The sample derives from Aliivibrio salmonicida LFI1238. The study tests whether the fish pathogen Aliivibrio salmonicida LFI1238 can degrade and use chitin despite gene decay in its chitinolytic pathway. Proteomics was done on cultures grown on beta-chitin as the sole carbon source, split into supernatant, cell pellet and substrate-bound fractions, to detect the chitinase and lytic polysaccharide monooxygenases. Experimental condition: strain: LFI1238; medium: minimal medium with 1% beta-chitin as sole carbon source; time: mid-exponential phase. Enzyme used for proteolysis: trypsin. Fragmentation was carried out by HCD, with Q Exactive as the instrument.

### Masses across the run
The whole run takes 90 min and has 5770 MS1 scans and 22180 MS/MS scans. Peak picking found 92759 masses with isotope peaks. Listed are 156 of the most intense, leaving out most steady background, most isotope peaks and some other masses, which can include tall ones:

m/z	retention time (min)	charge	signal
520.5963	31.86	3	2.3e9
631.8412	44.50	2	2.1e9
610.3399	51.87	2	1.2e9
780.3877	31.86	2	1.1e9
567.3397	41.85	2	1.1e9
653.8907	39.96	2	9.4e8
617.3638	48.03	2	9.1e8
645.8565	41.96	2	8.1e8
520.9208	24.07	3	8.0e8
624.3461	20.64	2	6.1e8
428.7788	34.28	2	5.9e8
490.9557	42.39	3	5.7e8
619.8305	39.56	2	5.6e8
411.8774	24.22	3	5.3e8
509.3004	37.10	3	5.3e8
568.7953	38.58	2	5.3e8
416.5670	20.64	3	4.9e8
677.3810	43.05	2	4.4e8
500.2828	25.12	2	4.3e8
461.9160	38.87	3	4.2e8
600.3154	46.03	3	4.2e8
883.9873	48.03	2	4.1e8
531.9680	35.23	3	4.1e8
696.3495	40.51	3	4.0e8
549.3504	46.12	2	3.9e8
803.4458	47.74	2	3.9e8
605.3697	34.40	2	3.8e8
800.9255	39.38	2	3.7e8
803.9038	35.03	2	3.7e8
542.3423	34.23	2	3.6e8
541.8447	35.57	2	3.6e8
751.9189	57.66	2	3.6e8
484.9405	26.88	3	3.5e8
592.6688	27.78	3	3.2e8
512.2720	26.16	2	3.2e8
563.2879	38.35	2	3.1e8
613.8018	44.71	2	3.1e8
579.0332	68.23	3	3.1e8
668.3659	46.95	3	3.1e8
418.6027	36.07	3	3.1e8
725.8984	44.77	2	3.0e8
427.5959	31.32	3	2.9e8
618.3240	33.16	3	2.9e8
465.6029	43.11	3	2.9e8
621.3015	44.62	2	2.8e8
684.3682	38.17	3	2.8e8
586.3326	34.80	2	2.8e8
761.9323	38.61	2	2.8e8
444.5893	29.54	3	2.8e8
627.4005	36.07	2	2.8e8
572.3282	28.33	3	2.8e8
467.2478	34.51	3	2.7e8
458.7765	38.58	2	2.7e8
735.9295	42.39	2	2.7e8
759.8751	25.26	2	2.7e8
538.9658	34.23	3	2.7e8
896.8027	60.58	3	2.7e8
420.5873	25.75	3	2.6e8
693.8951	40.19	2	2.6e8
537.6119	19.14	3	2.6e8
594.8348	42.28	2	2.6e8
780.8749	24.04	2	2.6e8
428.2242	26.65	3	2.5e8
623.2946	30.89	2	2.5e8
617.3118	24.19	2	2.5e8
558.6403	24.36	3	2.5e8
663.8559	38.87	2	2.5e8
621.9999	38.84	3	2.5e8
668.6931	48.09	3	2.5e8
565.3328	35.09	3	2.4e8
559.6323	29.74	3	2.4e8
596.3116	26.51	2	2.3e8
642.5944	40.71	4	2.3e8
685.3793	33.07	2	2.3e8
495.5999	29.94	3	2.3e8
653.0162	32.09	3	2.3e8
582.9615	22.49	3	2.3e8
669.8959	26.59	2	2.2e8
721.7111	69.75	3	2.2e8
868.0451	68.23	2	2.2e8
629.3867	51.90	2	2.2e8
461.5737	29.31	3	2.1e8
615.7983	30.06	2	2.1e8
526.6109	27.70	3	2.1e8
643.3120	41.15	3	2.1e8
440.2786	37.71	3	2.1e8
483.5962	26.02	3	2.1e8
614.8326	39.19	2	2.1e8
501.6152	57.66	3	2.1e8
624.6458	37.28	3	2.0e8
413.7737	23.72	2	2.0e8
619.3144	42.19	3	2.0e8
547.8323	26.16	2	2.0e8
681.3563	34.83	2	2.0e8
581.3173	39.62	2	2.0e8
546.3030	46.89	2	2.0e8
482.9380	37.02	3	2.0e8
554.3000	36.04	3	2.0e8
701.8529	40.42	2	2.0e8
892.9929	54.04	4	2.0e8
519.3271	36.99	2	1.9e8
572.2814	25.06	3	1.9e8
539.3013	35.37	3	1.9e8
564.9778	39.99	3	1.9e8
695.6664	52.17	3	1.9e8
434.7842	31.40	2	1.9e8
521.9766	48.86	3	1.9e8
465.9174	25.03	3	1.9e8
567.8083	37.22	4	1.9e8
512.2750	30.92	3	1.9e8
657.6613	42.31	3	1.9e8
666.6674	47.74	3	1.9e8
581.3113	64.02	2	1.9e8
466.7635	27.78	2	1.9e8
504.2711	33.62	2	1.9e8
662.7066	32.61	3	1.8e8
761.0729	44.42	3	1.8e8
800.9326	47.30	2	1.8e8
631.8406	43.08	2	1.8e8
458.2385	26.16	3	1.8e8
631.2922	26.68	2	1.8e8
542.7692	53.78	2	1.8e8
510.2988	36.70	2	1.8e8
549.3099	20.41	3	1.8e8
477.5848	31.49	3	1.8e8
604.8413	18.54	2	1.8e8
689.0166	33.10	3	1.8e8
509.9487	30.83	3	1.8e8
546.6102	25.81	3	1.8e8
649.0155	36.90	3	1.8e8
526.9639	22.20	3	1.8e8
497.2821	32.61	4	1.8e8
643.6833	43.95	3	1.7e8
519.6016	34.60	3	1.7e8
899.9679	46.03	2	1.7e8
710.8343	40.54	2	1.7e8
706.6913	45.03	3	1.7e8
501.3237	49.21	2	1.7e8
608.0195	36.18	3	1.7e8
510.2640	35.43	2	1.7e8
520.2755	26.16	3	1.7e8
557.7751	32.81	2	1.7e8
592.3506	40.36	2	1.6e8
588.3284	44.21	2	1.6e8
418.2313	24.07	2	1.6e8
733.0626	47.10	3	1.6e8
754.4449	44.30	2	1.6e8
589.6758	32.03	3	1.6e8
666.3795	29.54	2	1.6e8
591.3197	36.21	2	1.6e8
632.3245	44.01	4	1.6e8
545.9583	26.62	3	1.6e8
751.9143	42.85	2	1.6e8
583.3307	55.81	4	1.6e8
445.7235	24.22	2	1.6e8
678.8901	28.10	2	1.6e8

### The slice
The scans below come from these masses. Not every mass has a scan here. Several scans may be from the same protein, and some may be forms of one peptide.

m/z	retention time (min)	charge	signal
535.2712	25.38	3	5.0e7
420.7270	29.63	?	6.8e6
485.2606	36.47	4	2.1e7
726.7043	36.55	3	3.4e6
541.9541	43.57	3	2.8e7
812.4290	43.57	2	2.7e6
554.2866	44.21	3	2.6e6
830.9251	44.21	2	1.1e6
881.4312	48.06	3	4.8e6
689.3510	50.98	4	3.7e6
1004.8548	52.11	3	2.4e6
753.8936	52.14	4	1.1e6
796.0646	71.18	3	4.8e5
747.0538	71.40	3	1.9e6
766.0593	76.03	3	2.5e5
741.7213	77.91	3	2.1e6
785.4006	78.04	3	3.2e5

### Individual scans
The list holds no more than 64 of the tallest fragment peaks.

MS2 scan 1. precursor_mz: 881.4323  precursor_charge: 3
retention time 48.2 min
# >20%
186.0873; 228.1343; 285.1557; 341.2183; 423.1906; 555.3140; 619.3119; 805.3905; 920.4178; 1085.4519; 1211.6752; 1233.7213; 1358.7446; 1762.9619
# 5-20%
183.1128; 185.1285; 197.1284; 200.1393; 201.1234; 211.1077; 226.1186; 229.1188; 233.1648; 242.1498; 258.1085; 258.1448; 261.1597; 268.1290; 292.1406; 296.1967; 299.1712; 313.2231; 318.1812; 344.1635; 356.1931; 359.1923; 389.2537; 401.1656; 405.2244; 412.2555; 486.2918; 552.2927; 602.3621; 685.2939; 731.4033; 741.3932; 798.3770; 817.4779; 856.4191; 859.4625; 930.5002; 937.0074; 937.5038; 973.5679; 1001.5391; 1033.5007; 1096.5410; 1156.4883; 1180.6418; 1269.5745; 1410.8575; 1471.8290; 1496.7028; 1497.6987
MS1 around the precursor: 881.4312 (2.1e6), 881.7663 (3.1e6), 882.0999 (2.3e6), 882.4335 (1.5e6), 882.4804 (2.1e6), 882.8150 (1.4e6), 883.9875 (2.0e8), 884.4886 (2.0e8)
Best candidate: LNIAPEHTGYIGDDLIDWPVM[Oxidation]EK
Certainty: 0.90
Source protein: 3-deoxy-D-manno-octulosonate 8-phosphate phosphatase KdsC (kdsC, B6EMA6)
Explained peaks: 200.1393 a2 | 211.1077 b2-NH3 | 228.1343 b2 | 258.1448 y2-H2O | 299.1712 int NIA | 313.2231 a3 | 341.2183 b3 | 344.1635 int PVM[Oxidation] | 359.1923 y3-CH4SO | 401.1656 int IGDD | 412.2555 b4 | 423.1906 y3 | 555.3140 y5-CH4SO | 619.3119 y5 | 685.2939 int PEHTGY | 741.3932 y6-CH4SO | 805.3905 y6 | 856.4191 y7-CH4SO | 920.4178 y7 | 1033.5007 y8 | 1096.5410 b10 | 1496.7028 b14 | 1497.6987 b14 iso1
Likely also present: NAVAADLVQPGHIFPLAAQEGGVLTR [z=3] - 186.0873 b2 | 285.1557 b3 | 356.1931 b4 | 389.2537 y3 | 602.3621 y6 | 731.4033 y7 | 859.4625 y8 | 930.5002 y9 | 1001.5391 y10 | 1211.6752 y12 | 1358.7446 y13 | 1471.8290 y14 | 1762.9619 y17

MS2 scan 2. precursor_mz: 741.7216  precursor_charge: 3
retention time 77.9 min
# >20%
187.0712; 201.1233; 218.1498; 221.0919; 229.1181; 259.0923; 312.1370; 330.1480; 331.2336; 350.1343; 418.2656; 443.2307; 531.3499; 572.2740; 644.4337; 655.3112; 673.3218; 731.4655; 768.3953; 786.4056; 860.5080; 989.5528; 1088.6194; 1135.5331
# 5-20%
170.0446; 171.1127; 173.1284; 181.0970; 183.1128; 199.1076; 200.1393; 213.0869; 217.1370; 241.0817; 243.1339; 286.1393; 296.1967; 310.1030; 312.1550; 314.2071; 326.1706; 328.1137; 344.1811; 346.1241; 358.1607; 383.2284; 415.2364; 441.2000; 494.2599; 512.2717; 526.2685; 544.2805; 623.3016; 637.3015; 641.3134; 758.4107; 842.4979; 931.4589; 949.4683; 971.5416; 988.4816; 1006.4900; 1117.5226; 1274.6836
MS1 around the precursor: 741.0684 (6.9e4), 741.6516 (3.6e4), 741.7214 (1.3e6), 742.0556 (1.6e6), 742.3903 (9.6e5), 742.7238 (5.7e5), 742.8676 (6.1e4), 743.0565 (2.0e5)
Best candidate: PTMIETLYGEVEESILSIAK
Certainty: 0.99
Source protein: 3-deoxy-D-manno-octulosonate 8-phosphate phosphatase KdsC (kdsC, B6EMA6)
Explained peaks: 171.1127 a2 | 181.0970 b2-H2O | 187.0712 int GE | 199.1076 b2 | 200.1393 y2-H2O | 201.1233 y2-NH3 | 218.1498 y2 | 221.0919 int YG | 229.1181 int EV | 241.0817 int EE-H2O | 243.1339 int IE | 259.0923 int EE | 286.1393 int GEV | 312.1370 b3-H2O | 314.2071 y3-NH3 | 326.1706 int IET-H2O | 328.1137 int EES-H2O | 330.1480 b3 | 331.2336 y3 | 344.1811 int IET | 346.1241 int EES | 350.1343 int YGE | 358.1607 int EVE | 415.2364 a4 | 418.2656 y4 | 443.2307 b4 | 531.3499 y5 | 544.2805 a5 | 572.2740 b5 | 644.4337 y6 | 655.3112 b6-H2O | 673.3218 b6 | 731.4655 y7 | 758.4107 a7 | 768.3953 b7-H2O | 786.4056 b7 | 842.4979 y8-H2O | 860.5080 y8 | 931.4589 b8-H2O | 949.4683 b8 | 971.5416 y9-H2O | 988.4816 b9-H2O | 989.5528 y9 | 1006.4900 b9 | 1088.6194 y10 | 1117.5226 b10-H2O | 1135.5331 b10 | 1274.6836 y12

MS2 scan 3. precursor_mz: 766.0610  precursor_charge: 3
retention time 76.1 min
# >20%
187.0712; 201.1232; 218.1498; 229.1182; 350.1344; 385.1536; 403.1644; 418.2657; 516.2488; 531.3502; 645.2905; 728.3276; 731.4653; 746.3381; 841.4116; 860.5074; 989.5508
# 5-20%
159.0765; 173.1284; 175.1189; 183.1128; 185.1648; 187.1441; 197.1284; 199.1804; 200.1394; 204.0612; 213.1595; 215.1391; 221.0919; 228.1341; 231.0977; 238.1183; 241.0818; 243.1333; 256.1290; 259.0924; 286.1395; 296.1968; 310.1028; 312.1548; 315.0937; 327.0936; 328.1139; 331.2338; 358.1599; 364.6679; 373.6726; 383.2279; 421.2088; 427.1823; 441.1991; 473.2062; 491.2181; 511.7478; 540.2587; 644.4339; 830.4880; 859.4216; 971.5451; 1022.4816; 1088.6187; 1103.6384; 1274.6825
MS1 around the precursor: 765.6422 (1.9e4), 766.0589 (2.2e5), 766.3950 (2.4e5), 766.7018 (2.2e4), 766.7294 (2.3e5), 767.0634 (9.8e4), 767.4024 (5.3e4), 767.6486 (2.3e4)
Against scan 2, this peptide measures about 73.02 Da heavier. Recurring here: that scan's y4, y5, y6, y7, y8, y9, y10 and y12. Moved by the same mass: scan 2's b3 to 403.1644, b4 to 516.2488, b5 to 645.2905, b6 to 746.3381, b7 to 859.4216.
Best candidate: [Carbamidomethyl]-PTM[Oxidation]IETLYGEVEESILSIAK
Certainty: 0.75
Alternatives: none of these, 0.25
Source protein: 3-deoxy-D-manno-octulosonate 8-phosphate phosphatase KdsC (kdsC, B6EMA6), if the peptide is right
Explained peaks: 159.0765 int GE-CO | 187.0712 int GE | 187.1441 int TL-CO | 197.1284 int TL-H2O | 200.1394 y2-H2O | 201.1232 y2-NH3 | 215.1391 int TL | 218.1498 y2 | 221.0919 int YG | 228.1341 a2 | 229.1182 int EV | 231.0977 int ET | 238.1183 b2-H2O | 241.0818 int EE-H2O | 243.1333 int IE | 256.1290 b2 | 259.0924 int EE | 286.1395 int GEV | 331.2338 y3 | 350.1344 int YGE | 358.1599 int EVE | 385.1536 b3-H2O | 403.1644 b3 | 418.2657 y4 | 491.2181 int TM[Oxidation]IE | 516.2488 b4 | 531.3502 y5 | 644.4339 y6 | 645.2905 b5 | 728.3276 b6-H2O | 731.4653 y7 | 746.3381 b6 | 841.4116 b7-H2O | 859.4216 b7 | 860.5074 y8 | 971.5451 y9-H2O | 989.5508 y9 | 1022.4816 b8 | 1088.6187 y10 | 1274.6825 y12

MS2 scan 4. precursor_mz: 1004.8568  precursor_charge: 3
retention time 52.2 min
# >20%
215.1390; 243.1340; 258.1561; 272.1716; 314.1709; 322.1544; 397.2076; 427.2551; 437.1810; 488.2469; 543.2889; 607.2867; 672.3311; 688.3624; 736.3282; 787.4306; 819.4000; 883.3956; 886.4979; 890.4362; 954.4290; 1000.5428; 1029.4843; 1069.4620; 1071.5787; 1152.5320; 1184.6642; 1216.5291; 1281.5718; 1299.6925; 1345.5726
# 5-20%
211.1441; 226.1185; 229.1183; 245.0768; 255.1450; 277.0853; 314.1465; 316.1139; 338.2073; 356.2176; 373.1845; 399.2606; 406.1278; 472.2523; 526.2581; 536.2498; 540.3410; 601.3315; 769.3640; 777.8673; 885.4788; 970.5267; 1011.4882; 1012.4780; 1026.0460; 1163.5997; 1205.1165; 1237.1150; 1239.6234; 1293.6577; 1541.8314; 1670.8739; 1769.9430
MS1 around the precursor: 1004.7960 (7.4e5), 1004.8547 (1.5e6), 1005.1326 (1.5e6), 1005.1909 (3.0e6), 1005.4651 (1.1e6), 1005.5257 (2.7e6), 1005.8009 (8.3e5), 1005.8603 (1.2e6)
Best candidate: ALELLM[Oxidation]EEQGIVENKDLANVVSLSEPR
Certainty: 0.99
Source protein: Chromosome partitioning protein ParB (VSAL_I0059, B6EP08)
Explained peaks: 215.1390 int LE-CO | 229.1183 int VE | 243.1340 int LE | 255.1450 y2-NH3 | 272.1716 y2 | 277.0853 int M[Oxidation]E | 314.1709 b3 | 338.2073 int LEL-H2O | 356.2176 int LEL | 399.2606 a4 | 406.1278 int M[Oxidation]EE | 427.2551 b4 | 488.2469 y4 | 540.3410 b5 | 601.3315 y5 | 688.3624 y6 | 787.4306 y7 | 885.4788 y16^2 | 886.4979 y8 | 970.5267 y18^2 | 1000.5428 y9 | 1026.0460 y19-NH3^2 | 1071.5787 y10 | 1163.5997 y21^2 | 1184.6642 y11 | 1205.1165 y22-CH4SO^2 | 1237.1150 y22^2 | 1293.6577 y23^2 | 1299.6925 y12 | 1541.8314 y14 | 1670.8739 y15 | 1769.9430 y16
Likely also present: ANQTELDKEPIADEIEFDAFEAVDM[Oxidation]R [z=3] - 314.1465 b3 | 322.1544 y2 | 437.1810 y3 | 536.2498 y4 | 607.2867 y5 | 736.3282 y6 | 883.3956 y7 | 954.4290 y8 | 1029.4843 b9 | 1069.4620 y9 | 1216.5291 y10 | 1239.6234 b11 | 1345.5726 y11

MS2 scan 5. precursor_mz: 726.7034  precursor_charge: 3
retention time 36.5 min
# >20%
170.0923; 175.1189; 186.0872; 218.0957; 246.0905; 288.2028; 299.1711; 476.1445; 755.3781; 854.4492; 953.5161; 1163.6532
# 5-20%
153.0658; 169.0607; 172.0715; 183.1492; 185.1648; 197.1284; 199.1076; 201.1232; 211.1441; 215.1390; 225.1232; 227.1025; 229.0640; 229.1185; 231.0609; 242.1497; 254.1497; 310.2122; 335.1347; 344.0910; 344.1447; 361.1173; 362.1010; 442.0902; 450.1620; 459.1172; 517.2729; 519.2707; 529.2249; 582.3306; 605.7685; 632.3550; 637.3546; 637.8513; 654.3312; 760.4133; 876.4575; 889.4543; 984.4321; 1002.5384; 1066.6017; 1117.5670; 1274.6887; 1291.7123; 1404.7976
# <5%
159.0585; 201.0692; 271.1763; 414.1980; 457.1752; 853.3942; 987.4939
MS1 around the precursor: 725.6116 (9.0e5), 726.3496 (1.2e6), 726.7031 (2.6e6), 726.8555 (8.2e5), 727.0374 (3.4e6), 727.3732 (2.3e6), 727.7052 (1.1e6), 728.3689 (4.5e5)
Best candidate: NMDDIGQIQPIVVTHNDIR
Certainty: 0.99
Source protein: Chromosome partitioning protein ParB (VSAL_I0059, B6EP08)
Explained peaks: 175.1189 y1 | 183.1492 int PI-CO | 186.0872 int GQ | 201.1232 int VT | 211.1441 int PI | 218.0957 a2 | 229.0640 b2-NH3 | 229.1185 int DI | 231.0609 int DD | 242.1497 int QI | 246.0905 b2 | 271.1763 y2-NH3 | 288.2028 y2 | 299.1711 int IGQ | 310.2122 int PIV | 344.0910 b3-NH3 | 344.1447 int DDI | 361.1173 b3 | 362.1010 int MDD | 414.1980 int DIGQ | 459.1172 b4-NH3 | 476.1445 b4 | 517.2729 y4 | 582.3306 y10^2 | 637.3546 y11-H2O^2 | 637.8513 y11-NH3^2 | 654.3312 y5 | 755.3781 y6 | 854.4492 y7 | 953.5161 y8 | 1066.6017 y9 | 1163.6532 y10 | 1274.6887 y11-NH3 | 1291.7123 y11 | 1404.7976 y12

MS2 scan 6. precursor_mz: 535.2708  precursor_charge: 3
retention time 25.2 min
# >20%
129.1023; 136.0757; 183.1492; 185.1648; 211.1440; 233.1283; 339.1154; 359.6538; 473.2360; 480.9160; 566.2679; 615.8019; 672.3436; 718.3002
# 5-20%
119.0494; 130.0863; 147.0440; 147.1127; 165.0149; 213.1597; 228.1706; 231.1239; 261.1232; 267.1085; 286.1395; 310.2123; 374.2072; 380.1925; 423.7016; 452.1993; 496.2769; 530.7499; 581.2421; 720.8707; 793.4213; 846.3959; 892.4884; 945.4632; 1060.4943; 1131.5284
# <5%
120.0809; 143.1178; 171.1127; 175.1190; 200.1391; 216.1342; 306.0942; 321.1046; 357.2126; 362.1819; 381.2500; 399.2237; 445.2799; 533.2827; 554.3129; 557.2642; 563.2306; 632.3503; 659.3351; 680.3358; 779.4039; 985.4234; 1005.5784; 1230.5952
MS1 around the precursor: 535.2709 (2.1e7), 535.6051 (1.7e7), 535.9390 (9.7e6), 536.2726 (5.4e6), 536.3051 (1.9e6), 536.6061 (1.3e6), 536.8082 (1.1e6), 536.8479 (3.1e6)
Best candidate: no reliable match

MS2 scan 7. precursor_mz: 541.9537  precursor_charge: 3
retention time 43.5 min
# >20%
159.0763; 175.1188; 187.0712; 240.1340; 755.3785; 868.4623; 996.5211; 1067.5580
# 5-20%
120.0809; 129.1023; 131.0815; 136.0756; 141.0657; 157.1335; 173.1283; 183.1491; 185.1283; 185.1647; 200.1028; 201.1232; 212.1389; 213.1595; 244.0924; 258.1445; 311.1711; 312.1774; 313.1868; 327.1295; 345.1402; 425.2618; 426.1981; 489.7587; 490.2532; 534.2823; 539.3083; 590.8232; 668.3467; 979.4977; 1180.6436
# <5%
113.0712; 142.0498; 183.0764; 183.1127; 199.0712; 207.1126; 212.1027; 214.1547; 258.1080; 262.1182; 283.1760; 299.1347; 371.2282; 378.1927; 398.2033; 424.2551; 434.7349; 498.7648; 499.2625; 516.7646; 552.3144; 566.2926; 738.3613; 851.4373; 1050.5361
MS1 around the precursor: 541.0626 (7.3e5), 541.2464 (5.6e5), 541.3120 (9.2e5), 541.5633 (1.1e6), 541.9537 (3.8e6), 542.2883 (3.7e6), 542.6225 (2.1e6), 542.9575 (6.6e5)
Best candidate: DAGTVLAQLSENLHR
Certainty: 0.99
Source protein: Chromosome partitioning protein ParB (VSAL_I0059, B6EP08)
Explained peaks: 157.1335 int LA-CO | 159.0763 a2 | 173.1283 int TV-CO | 175.1188 y1 | 183.1127 int TV-H2O | 185.1283 int LA | 185.1647 int VL-CO | 187.0712 b2 | 200.1028 int AQ | 201.1232 int TV | 213.1595 int VL | 240.1340 int GTV-H2O | 244.0924 b3 | 258.1445 int GTV | 312.1774 y2 | 313.1868 int LAQ | 327.1295 b4-H2O | 345.1402 b4 | 371.2282 int GTVL | 378.1927 y6^2 | 425.2618 y3 | 426.1981 b5-H2O | 434.7349 y7^2 | 489.7587 y8-H2O^2 | 490.2532 y8-NH3^2 | 498.7648 y8^2 | 534.2823 y9^2 | 539.3083 y4 | 590.8232 y10^2 | 668.3467 y5 | 755.3785 y6 | 851.4373 y7-NH3 | 868.4623 y7 | 979.4977 y8-NH3 | 996.5211 y8 | 1050.5361 y9-NH3 | 1067.5580 y9 | 1180.6436 y10

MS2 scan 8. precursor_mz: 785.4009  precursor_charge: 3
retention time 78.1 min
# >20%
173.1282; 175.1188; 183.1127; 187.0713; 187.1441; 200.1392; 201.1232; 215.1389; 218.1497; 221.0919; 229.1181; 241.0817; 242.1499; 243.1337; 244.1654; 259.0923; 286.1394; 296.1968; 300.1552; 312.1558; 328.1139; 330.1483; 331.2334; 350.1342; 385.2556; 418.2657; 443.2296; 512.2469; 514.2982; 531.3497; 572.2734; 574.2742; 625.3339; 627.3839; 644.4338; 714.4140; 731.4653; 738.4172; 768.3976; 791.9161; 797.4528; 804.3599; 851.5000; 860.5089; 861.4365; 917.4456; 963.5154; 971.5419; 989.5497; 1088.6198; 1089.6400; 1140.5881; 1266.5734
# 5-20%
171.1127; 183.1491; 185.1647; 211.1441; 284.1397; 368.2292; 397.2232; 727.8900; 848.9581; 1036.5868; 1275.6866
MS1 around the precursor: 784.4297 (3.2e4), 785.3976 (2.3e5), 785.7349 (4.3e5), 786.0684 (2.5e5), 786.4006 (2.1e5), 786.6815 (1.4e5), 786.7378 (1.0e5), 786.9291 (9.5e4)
Compared with scan 2, this peptide measures about 131.04 Da heavier. The peaks in common include that scan's y3, y4, y5, y6, y7, y8, y9 and y10. Shifted by that mass: scan 2's b2 to 330.1483 (b3 here), b4 to 574.2742 (b5 here), b6 to 804.3599 (b7 here), b7 to 917.4456 (b8 here), b10 to 1266.5734 (b11 here).
Best candidate: MPTMIETLYGEVEESILSIAK
Certainty: 0.99
Source protein: 3-deoxy-D-manno-octulosonate 8-phosphate phosphatase KdsC (kdsC, B6EMA6)
Explained peaks: 200.1392 y2-H2O | 201.1232 y2-NH3 | 218.1497 y2 | 286.1394 int GEV | 330.1483 b3 | 331.2334 y3 | 350.1342 int YGE | 418.2657 y4 | 443.2296 int PTMI | 531.3497 y5 | 572.2734 int PTMIE | 574.2742 b5 | 644.4338 y6 | 731.4653 y7 | 804.3599 b7 | 860.5089 y8 | 917.4456 b8 | 971.5419 y9-H2O | 989.5497 y9 | 1088.6198 y10 | 1266.5734 b11

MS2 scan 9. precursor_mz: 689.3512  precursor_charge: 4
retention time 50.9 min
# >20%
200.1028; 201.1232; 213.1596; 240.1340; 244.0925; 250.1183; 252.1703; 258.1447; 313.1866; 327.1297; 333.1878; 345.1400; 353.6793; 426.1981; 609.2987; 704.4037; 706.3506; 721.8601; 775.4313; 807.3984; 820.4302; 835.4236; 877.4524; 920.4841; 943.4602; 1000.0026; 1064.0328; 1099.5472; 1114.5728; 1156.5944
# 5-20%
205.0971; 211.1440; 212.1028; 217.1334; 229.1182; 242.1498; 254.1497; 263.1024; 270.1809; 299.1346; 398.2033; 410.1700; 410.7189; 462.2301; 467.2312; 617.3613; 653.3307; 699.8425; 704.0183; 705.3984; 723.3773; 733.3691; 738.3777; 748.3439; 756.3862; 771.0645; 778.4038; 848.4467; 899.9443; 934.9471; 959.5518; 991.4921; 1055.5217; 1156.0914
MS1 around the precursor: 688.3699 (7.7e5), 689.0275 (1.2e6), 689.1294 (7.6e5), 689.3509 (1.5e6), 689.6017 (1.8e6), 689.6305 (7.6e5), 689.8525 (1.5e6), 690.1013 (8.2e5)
Relative to scan 7, this peptide measures about 1130.54 Da heavier. Shared peaks include that scan's b3 and b4. Shifted by that mass, divided by the ion's charge: scan 7's y6^2 to 943.4602 (y16^2 here), y7^2 to 1000.0026 (y17^2 here), y8^2 to 1064.0328 (y18^2 here), y9^2 to 1099.5472 (y19^2 here), y10^2 to 1156.0914 (y20^2 here).
Best candidate: DAGTVLAQLSENLHRNDLTPFETGR
Certainty: 0.99
Source protein: Chromosome partitioning protein ParB (VSAL_I0059, B6EP08)
Explained peaks: 200.1028 int AQ | 201.1232 int TV | 213.1596 int VL | 229.1182 int DL | 240.1340 int GTV-H2O | 242.1498 int QL | 244.0925 b3 | 258.1447 int GTV | 313.1866 int LAQ | 327.1297 b4-H2O | 333.1878 y3 | 345.1400 b4 | 353.6793 y6^2 | 426.1981 b5-H2O | 462.2301 y4 | 609.2987 y5 | 653.3307 y11^2 | 706.3506 y6 | 721.8601 y12^2 | 733.3691 y19^3 | 738.3777 b8-H2O | 756.3862 b8 | 771.0645 y20^3 | 778.4038 y13^2 | 807.3984 y7 | 835.4236 y14^2 | 899.9443 y15^2 | 920.4841 y8 | 934.9471 y16-NH3^2 | 943.4602 y16^2 | 991.4921 y17-NH3^2 | 1000.0026 y17^2 | 1055.5217 y18-NH3^2 | 1064.0328 y18^2 | 1099.5472 y19^2 | 1156.0914 y20^2 | 1156.5944 y20^2 iso1

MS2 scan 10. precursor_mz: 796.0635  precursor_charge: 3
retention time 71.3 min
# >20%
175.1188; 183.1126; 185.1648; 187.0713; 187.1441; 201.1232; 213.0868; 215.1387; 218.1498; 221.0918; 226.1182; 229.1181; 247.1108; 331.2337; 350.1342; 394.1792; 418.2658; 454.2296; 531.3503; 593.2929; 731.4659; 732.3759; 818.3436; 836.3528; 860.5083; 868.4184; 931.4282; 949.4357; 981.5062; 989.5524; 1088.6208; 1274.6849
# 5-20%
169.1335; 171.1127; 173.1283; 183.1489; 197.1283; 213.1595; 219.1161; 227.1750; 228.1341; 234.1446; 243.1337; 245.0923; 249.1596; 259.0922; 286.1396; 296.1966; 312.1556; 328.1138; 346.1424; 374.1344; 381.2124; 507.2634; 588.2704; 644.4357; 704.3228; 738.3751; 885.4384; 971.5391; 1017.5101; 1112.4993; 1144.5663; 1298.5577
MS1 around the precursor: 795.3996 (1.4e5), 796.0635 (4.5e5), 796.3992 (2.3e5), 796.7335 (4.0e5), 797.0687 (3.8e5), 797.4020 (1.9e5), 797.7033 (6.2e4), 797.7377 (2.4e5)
Relative to scan 8, the neutral mass is about 31.99 Da heavier. Recurring here: scan 8's y3, y4, y5, y6, y7, y8, y9 and y10. Shifted by that mass: that scan's b7 to 836.3528, b8 to 949.4357, b11 to 1298.5577.
Best candidate: M[Oxidation]PTM[Oxidation]IETLYGEVEESILSIAK
Certainty: 0.99
Source protein: 3-deoxy-D-manno-octulosonate 8-phosphate phosphatase KdsC (kdsC, B6EMA6)
Explained peaks: 201.1232 y2-NH3 | 218.1498 y2 | 245.0923 b2 | 286.1396 int GEV | 331.2337 y3 | 346.1424 b3 | 350.1342 int YGE | 418.2658 y4 | 531.3503 y5 | 588.2704 int PTM[Oxidation]IE | 644.4357 y6 | 731.4659 y7 | 818.3436 b7-H2O | 836.3528 b7 | 860.5083 y8 | 885.4384 b8-CH4SO | 931.4282 b8-H2O | 949.4357 b8 | 971.5391 y9-H2O | 989.5524 y9 | 1088.6208 y10 | 1112.4993 b9 | 1274.6849 y12 | 1298.5577 b11
Likely also present: M[Oxidation]VFLPGALDGLNYLFQPDFSK [z=3] - 234.1446 y2 | 247.1108 b2 | 381.2124 y3 | 394.1792 b3 | 507.2634 b4 | 593.2929 y5 | 732.3759 b7 | 868.4184 y7 | 981.5062 y8 | 1017.5101 b10 | 1144.5663 y9

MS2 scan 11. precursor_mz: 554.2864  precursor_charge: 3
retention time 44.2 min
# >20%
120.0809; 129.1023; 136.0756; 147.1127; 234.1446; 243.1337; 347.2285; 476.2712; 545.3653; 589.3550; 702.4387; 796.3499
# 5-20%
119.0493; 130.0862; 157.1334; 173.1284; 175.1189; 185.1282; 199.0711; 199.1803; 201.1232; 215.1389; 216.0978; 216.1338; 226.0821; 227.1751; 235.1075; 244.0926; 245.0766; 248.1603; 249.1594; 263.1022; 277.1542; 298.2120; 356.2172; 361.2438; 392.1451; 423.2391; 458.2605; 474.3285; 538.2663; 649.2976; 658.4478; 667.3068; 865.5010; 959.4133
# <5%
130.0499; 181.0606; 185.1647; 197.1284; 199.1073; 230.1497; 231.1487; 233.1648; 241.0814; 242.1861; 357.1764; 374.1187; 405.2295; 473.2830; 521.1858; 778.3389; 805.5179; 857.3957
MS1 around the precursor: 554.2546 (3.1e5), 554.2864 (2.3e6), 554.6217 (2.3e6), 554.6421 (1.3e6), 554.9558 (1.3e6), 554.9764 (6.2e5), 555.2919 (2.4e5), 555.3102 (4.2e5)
Best candidate: KFFDEEYILELSK
Certainty: 0.99
Source protein: Chromosome partitioning protein ParB (VSAL_I0059, B6EP08)
Explained peaks: 120.0809 immonium F | 129.1023 y1-H2O | 130.0862 y1-NH3 | 136.0756 immonium Y | 147.1127 y1 | 173.1284 int LS-CO | 199.1803 int IL-CO | 201.1232 int LS | 215.1389 int LE-CO | 216.1338 y2-H2O | 227.1751 int IL | 234.1446 y2 | 235.1075 int FD-CO | 243.1337 int LE | 245.0766 int DE | 249.1594 int YI-CO | 263.1022 int FD | 277.1542 int YI | 347.2285 y3 | 356.2172 int ILE | 374.1187 int DEE | 392.1451 int FDE | 405.2295 b3-H2O | 423.2391 b3 | 458.2605 y4-H2O | 476.2712 y4 | 521.1858 int FDEE | 538.2663 b4 | 589.3550 y5 | 649.2976 b5-H2O | 667.3068 b5 | 702.4387 y6 | 778.3389 b6-H2O | 796.3499 b6 | 865.5010 y7 | 959.4133 b7
Likely also present: NELKQEDFLALLTK [z=3] - 244.0926 b2 | 248.1603 y2 | 357.1764 b3 | 361.2438 y3 | 474.3285 y4 | 545.3653 y5 | 658.4478 y6 | 805.5179 y7 | 857.3957 b7

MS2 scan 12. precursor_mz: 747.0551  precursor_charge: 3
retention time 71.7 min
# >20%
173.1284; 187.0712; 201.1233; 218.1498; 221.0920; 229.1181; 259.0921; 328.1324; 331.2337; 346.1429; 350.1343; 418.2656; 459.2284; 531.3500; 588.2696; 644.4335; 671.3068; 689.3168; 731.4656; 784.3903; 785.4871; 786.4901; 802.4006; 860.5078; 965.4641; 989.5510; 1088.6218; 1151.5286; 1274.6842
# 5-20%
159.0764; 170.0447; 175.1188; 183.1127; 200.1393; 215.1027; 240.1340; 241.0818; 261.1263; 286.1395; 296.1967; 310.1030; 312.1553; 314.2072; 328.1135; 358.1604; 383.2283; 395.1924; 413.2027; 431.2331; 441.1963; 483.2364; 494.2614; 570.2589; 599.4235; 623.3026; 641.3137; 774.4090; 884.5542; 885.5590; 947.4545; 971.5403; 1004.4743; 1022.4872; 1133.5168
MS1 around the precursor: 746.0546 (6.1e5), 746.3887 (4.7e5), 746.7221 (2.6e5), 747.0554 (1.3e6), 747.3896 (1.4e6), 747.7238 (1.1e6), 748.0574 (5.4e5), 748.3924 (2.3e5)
Relative to scan 2, this peptide measures about 16.00 Da heavier. The peaks in common include scan 2's y4, y5, y6, y7, y8, y9, y10 and y12. Shifted by that mass: that scan's b3 to 346.1429, b4 to 459.2284, b5 to 588.2696, b6 to 689.3168, b7 to 802.4006.
Best candidate: PTM[Oxidation]IETLYGEVEESILSIAK
Certainty: 0.99
Source protein: 3-deoxy-D-manno-octulosonate 8-phosphate phosphatase KdsC (kdsC, B6EMA6)
Explained peaks: 159.0764 int GE-CO | 187.0712 int GE | 200.1393 y2-H2O | 201.1233 y2-NH3 | 218.1498 y2 | 221.0920 int YG | 229.1181 int EV | 241.0818 int EE-H2O | 259.0921 int EE | 261.1263 int M[Oxidation]I | 286.1395 int GEV | 314.2072 y3-NH3 | 328.1324 b3-H2O | 331.2337 y3 | 346.1429 b3 | 350.1343 int YGE | 358.1604 int EVE | 418.2656 y4 | 431.2331 a4 | 459.2284 b4 | 531.3500 y5 | 570.2589 b5-H2O | 588.2696 b5 | 644.4335 y6 | 671.3068 b6-H2O | 689.3168 b6 | 731.4656 y7 | 774.4090 a7 | 784.3903 b7-H2O | 802.4006 b7 | 860.5078 y8 | 947.4545 b8-H2O | 965.4641 b8 | 971.5403 y9-H2O | 989.5510 y9 | 1004.4743 b9-H2O | 1022.4872 b9 | 1088.6218 y10 | 1133.5168 b10-H2O | 1151.5286 b10 | 1274.6842 y12

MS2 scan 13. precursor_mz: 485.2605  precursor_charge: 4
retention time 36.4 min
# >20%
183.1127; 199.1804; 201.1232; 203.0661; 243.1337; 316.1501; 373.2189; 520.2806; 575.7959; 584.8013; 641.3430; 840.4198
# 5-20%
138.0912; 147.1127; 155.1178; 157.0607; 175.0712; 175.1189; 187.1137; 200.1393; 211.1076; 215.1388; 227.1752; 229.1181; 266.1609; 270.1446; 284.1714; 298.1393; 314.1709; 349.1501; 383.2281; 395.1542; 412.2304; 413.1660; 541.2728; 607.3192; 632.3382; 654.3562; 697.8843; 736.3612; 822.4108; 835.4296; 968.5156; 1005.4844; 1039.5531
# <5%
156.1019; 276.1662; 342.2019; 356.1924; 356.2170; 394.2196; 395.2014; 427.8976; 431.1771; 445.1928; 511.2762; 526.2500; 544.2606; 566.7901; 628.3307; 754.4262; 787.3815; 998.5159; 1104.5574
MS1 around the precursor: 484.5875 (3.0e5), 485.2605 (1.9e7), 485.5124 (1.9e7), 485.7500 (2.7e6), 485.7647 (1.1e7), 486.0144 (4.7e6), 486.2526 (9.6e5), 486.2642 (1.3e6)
Best candidate: EVSDLILEAKGELEQHK
Certainty: 0.99
Source protein: 3-deoxy-D-manno-octulosonate 8-phosphate phosphatase KdsC (kdsC, B6EMA6)
Explained peaks: 147.1127 y1 | 175.0712 int SD-CO | 199.1804 int LI-CO | 200.1393 int AK | 201.1232 a2 | 203.0661 int SD | 211.1076 b2-H2O | 215.1388 int LE-CO | 227.1752 int LI | 229.1181 b2 | 243.1337 int LE | 266.1609 y2-H2O | 284.1714 y2 | 298.1393 b3-H2O | 314.1709 int LEA | 316.1501 b3 | 342.2019 int DLI | 356.2170 int ILE | 394.2196 y3-H2O | 395.2014 y3-NH3 | 412.2304 y3 | 413.1660 b4-H2O | 427.8976 y11^3 | 431.1771 b4 | 511.2762 y9-H2O^2 | 520.2806 y9^2 | 526.2500 b5-H2O | 541.2728 y4 | 544.2606 b5 | 575.7959 y10-H2O^2 | 584.8013 y10^2 | 632.3382 y11-H2O^2 | 641.3430 y11^2 | 654.3562 y5 | 697.8843 y12^2 | 754.4262 y13^2 | 822.4108 y7-H2O | 840.4198 y7 | 968.5156 y8 | 1039.5531 y9

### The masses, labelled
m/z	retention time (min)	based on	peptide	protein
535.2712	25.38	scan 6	unknown	-
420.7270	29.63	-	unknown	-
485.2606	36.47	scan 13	EVSDLILEAKGELEQHK	kdsC
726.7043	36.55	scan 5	NMDDIGQIQPIVVTHNDIR	Chromosome partitioning protein ParB (B6EP08)
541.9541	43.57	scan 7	DAGTVLAQLSENLHR	Chromosome partitioning protein ParB (B6EP08)
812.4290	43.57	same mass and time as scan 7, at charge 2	DAGTVLAQLSENLHR	Chromosome partitioning protein ParB (B6EP08)
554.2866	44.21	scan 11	KFFDEEYILELSK	Chromosome partitioning protein ParB (B6EP08)
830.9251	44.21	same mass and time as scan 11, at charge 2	KFFDEEYILELSK	Chromosome partitioning protein ParB (B6EP08)
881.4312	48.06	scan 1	LNIAPEHTGYIGDDLIDWPVM[Oxidation]EK	kdsC
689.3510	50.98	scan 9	DAGTVLAQLSENLHRNDLTPFETGR	Chromosome partitioning protein ParB (B6EP08)
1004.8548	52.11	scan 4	ALELLM[Oxidation]EEQGIVENKDLANVVSLSEPR	Chromosome partitioning protein ParB (B6EP08)
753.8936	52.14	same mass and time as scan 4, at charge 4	ALELLM[Oxidation]EEQGIVENKDLANVVSLSEPR	Chromosome partitioning protein ParB (B6EP08)
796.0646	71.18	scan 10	M[Oxidation]PTM[Oxidation]IETLYGEVEESILSIAK	kdsC
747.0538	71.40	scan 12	PTM[Oxidation]IETLYGEVEESILSIAK	kdsC
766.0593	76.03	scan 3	[Carbamidomethyl]-PTM[Oxidation]IETLYGEVEESILSIAK (uncertain)	kdsC, if the peptide is right
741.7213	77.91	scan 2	PTMIETLYGEVEESILSIAK	kdsC
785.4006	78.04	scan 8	MPTMIETLYGEVEESILSIAK	kdsC

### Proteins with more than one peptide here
- Scans 1, 2, 8, 10, 12 and 13: 4 peptides of 3-deoxy-D-manno-octulosonate 8-phosphate phosphatase KdsC (kdsC, B6EMA6). These scans cover residues 1-21, 110-132 and 165-181 of its 185 residues. Scan 3 may belong here too.
- Scans 4, 5, 7, 9 and 11: 5 peptides of Chromosome partitioning protein ParB (VSAL_I0059, B6EP08). These scans cover residues 48-79 and 108-159 of its 324 residues.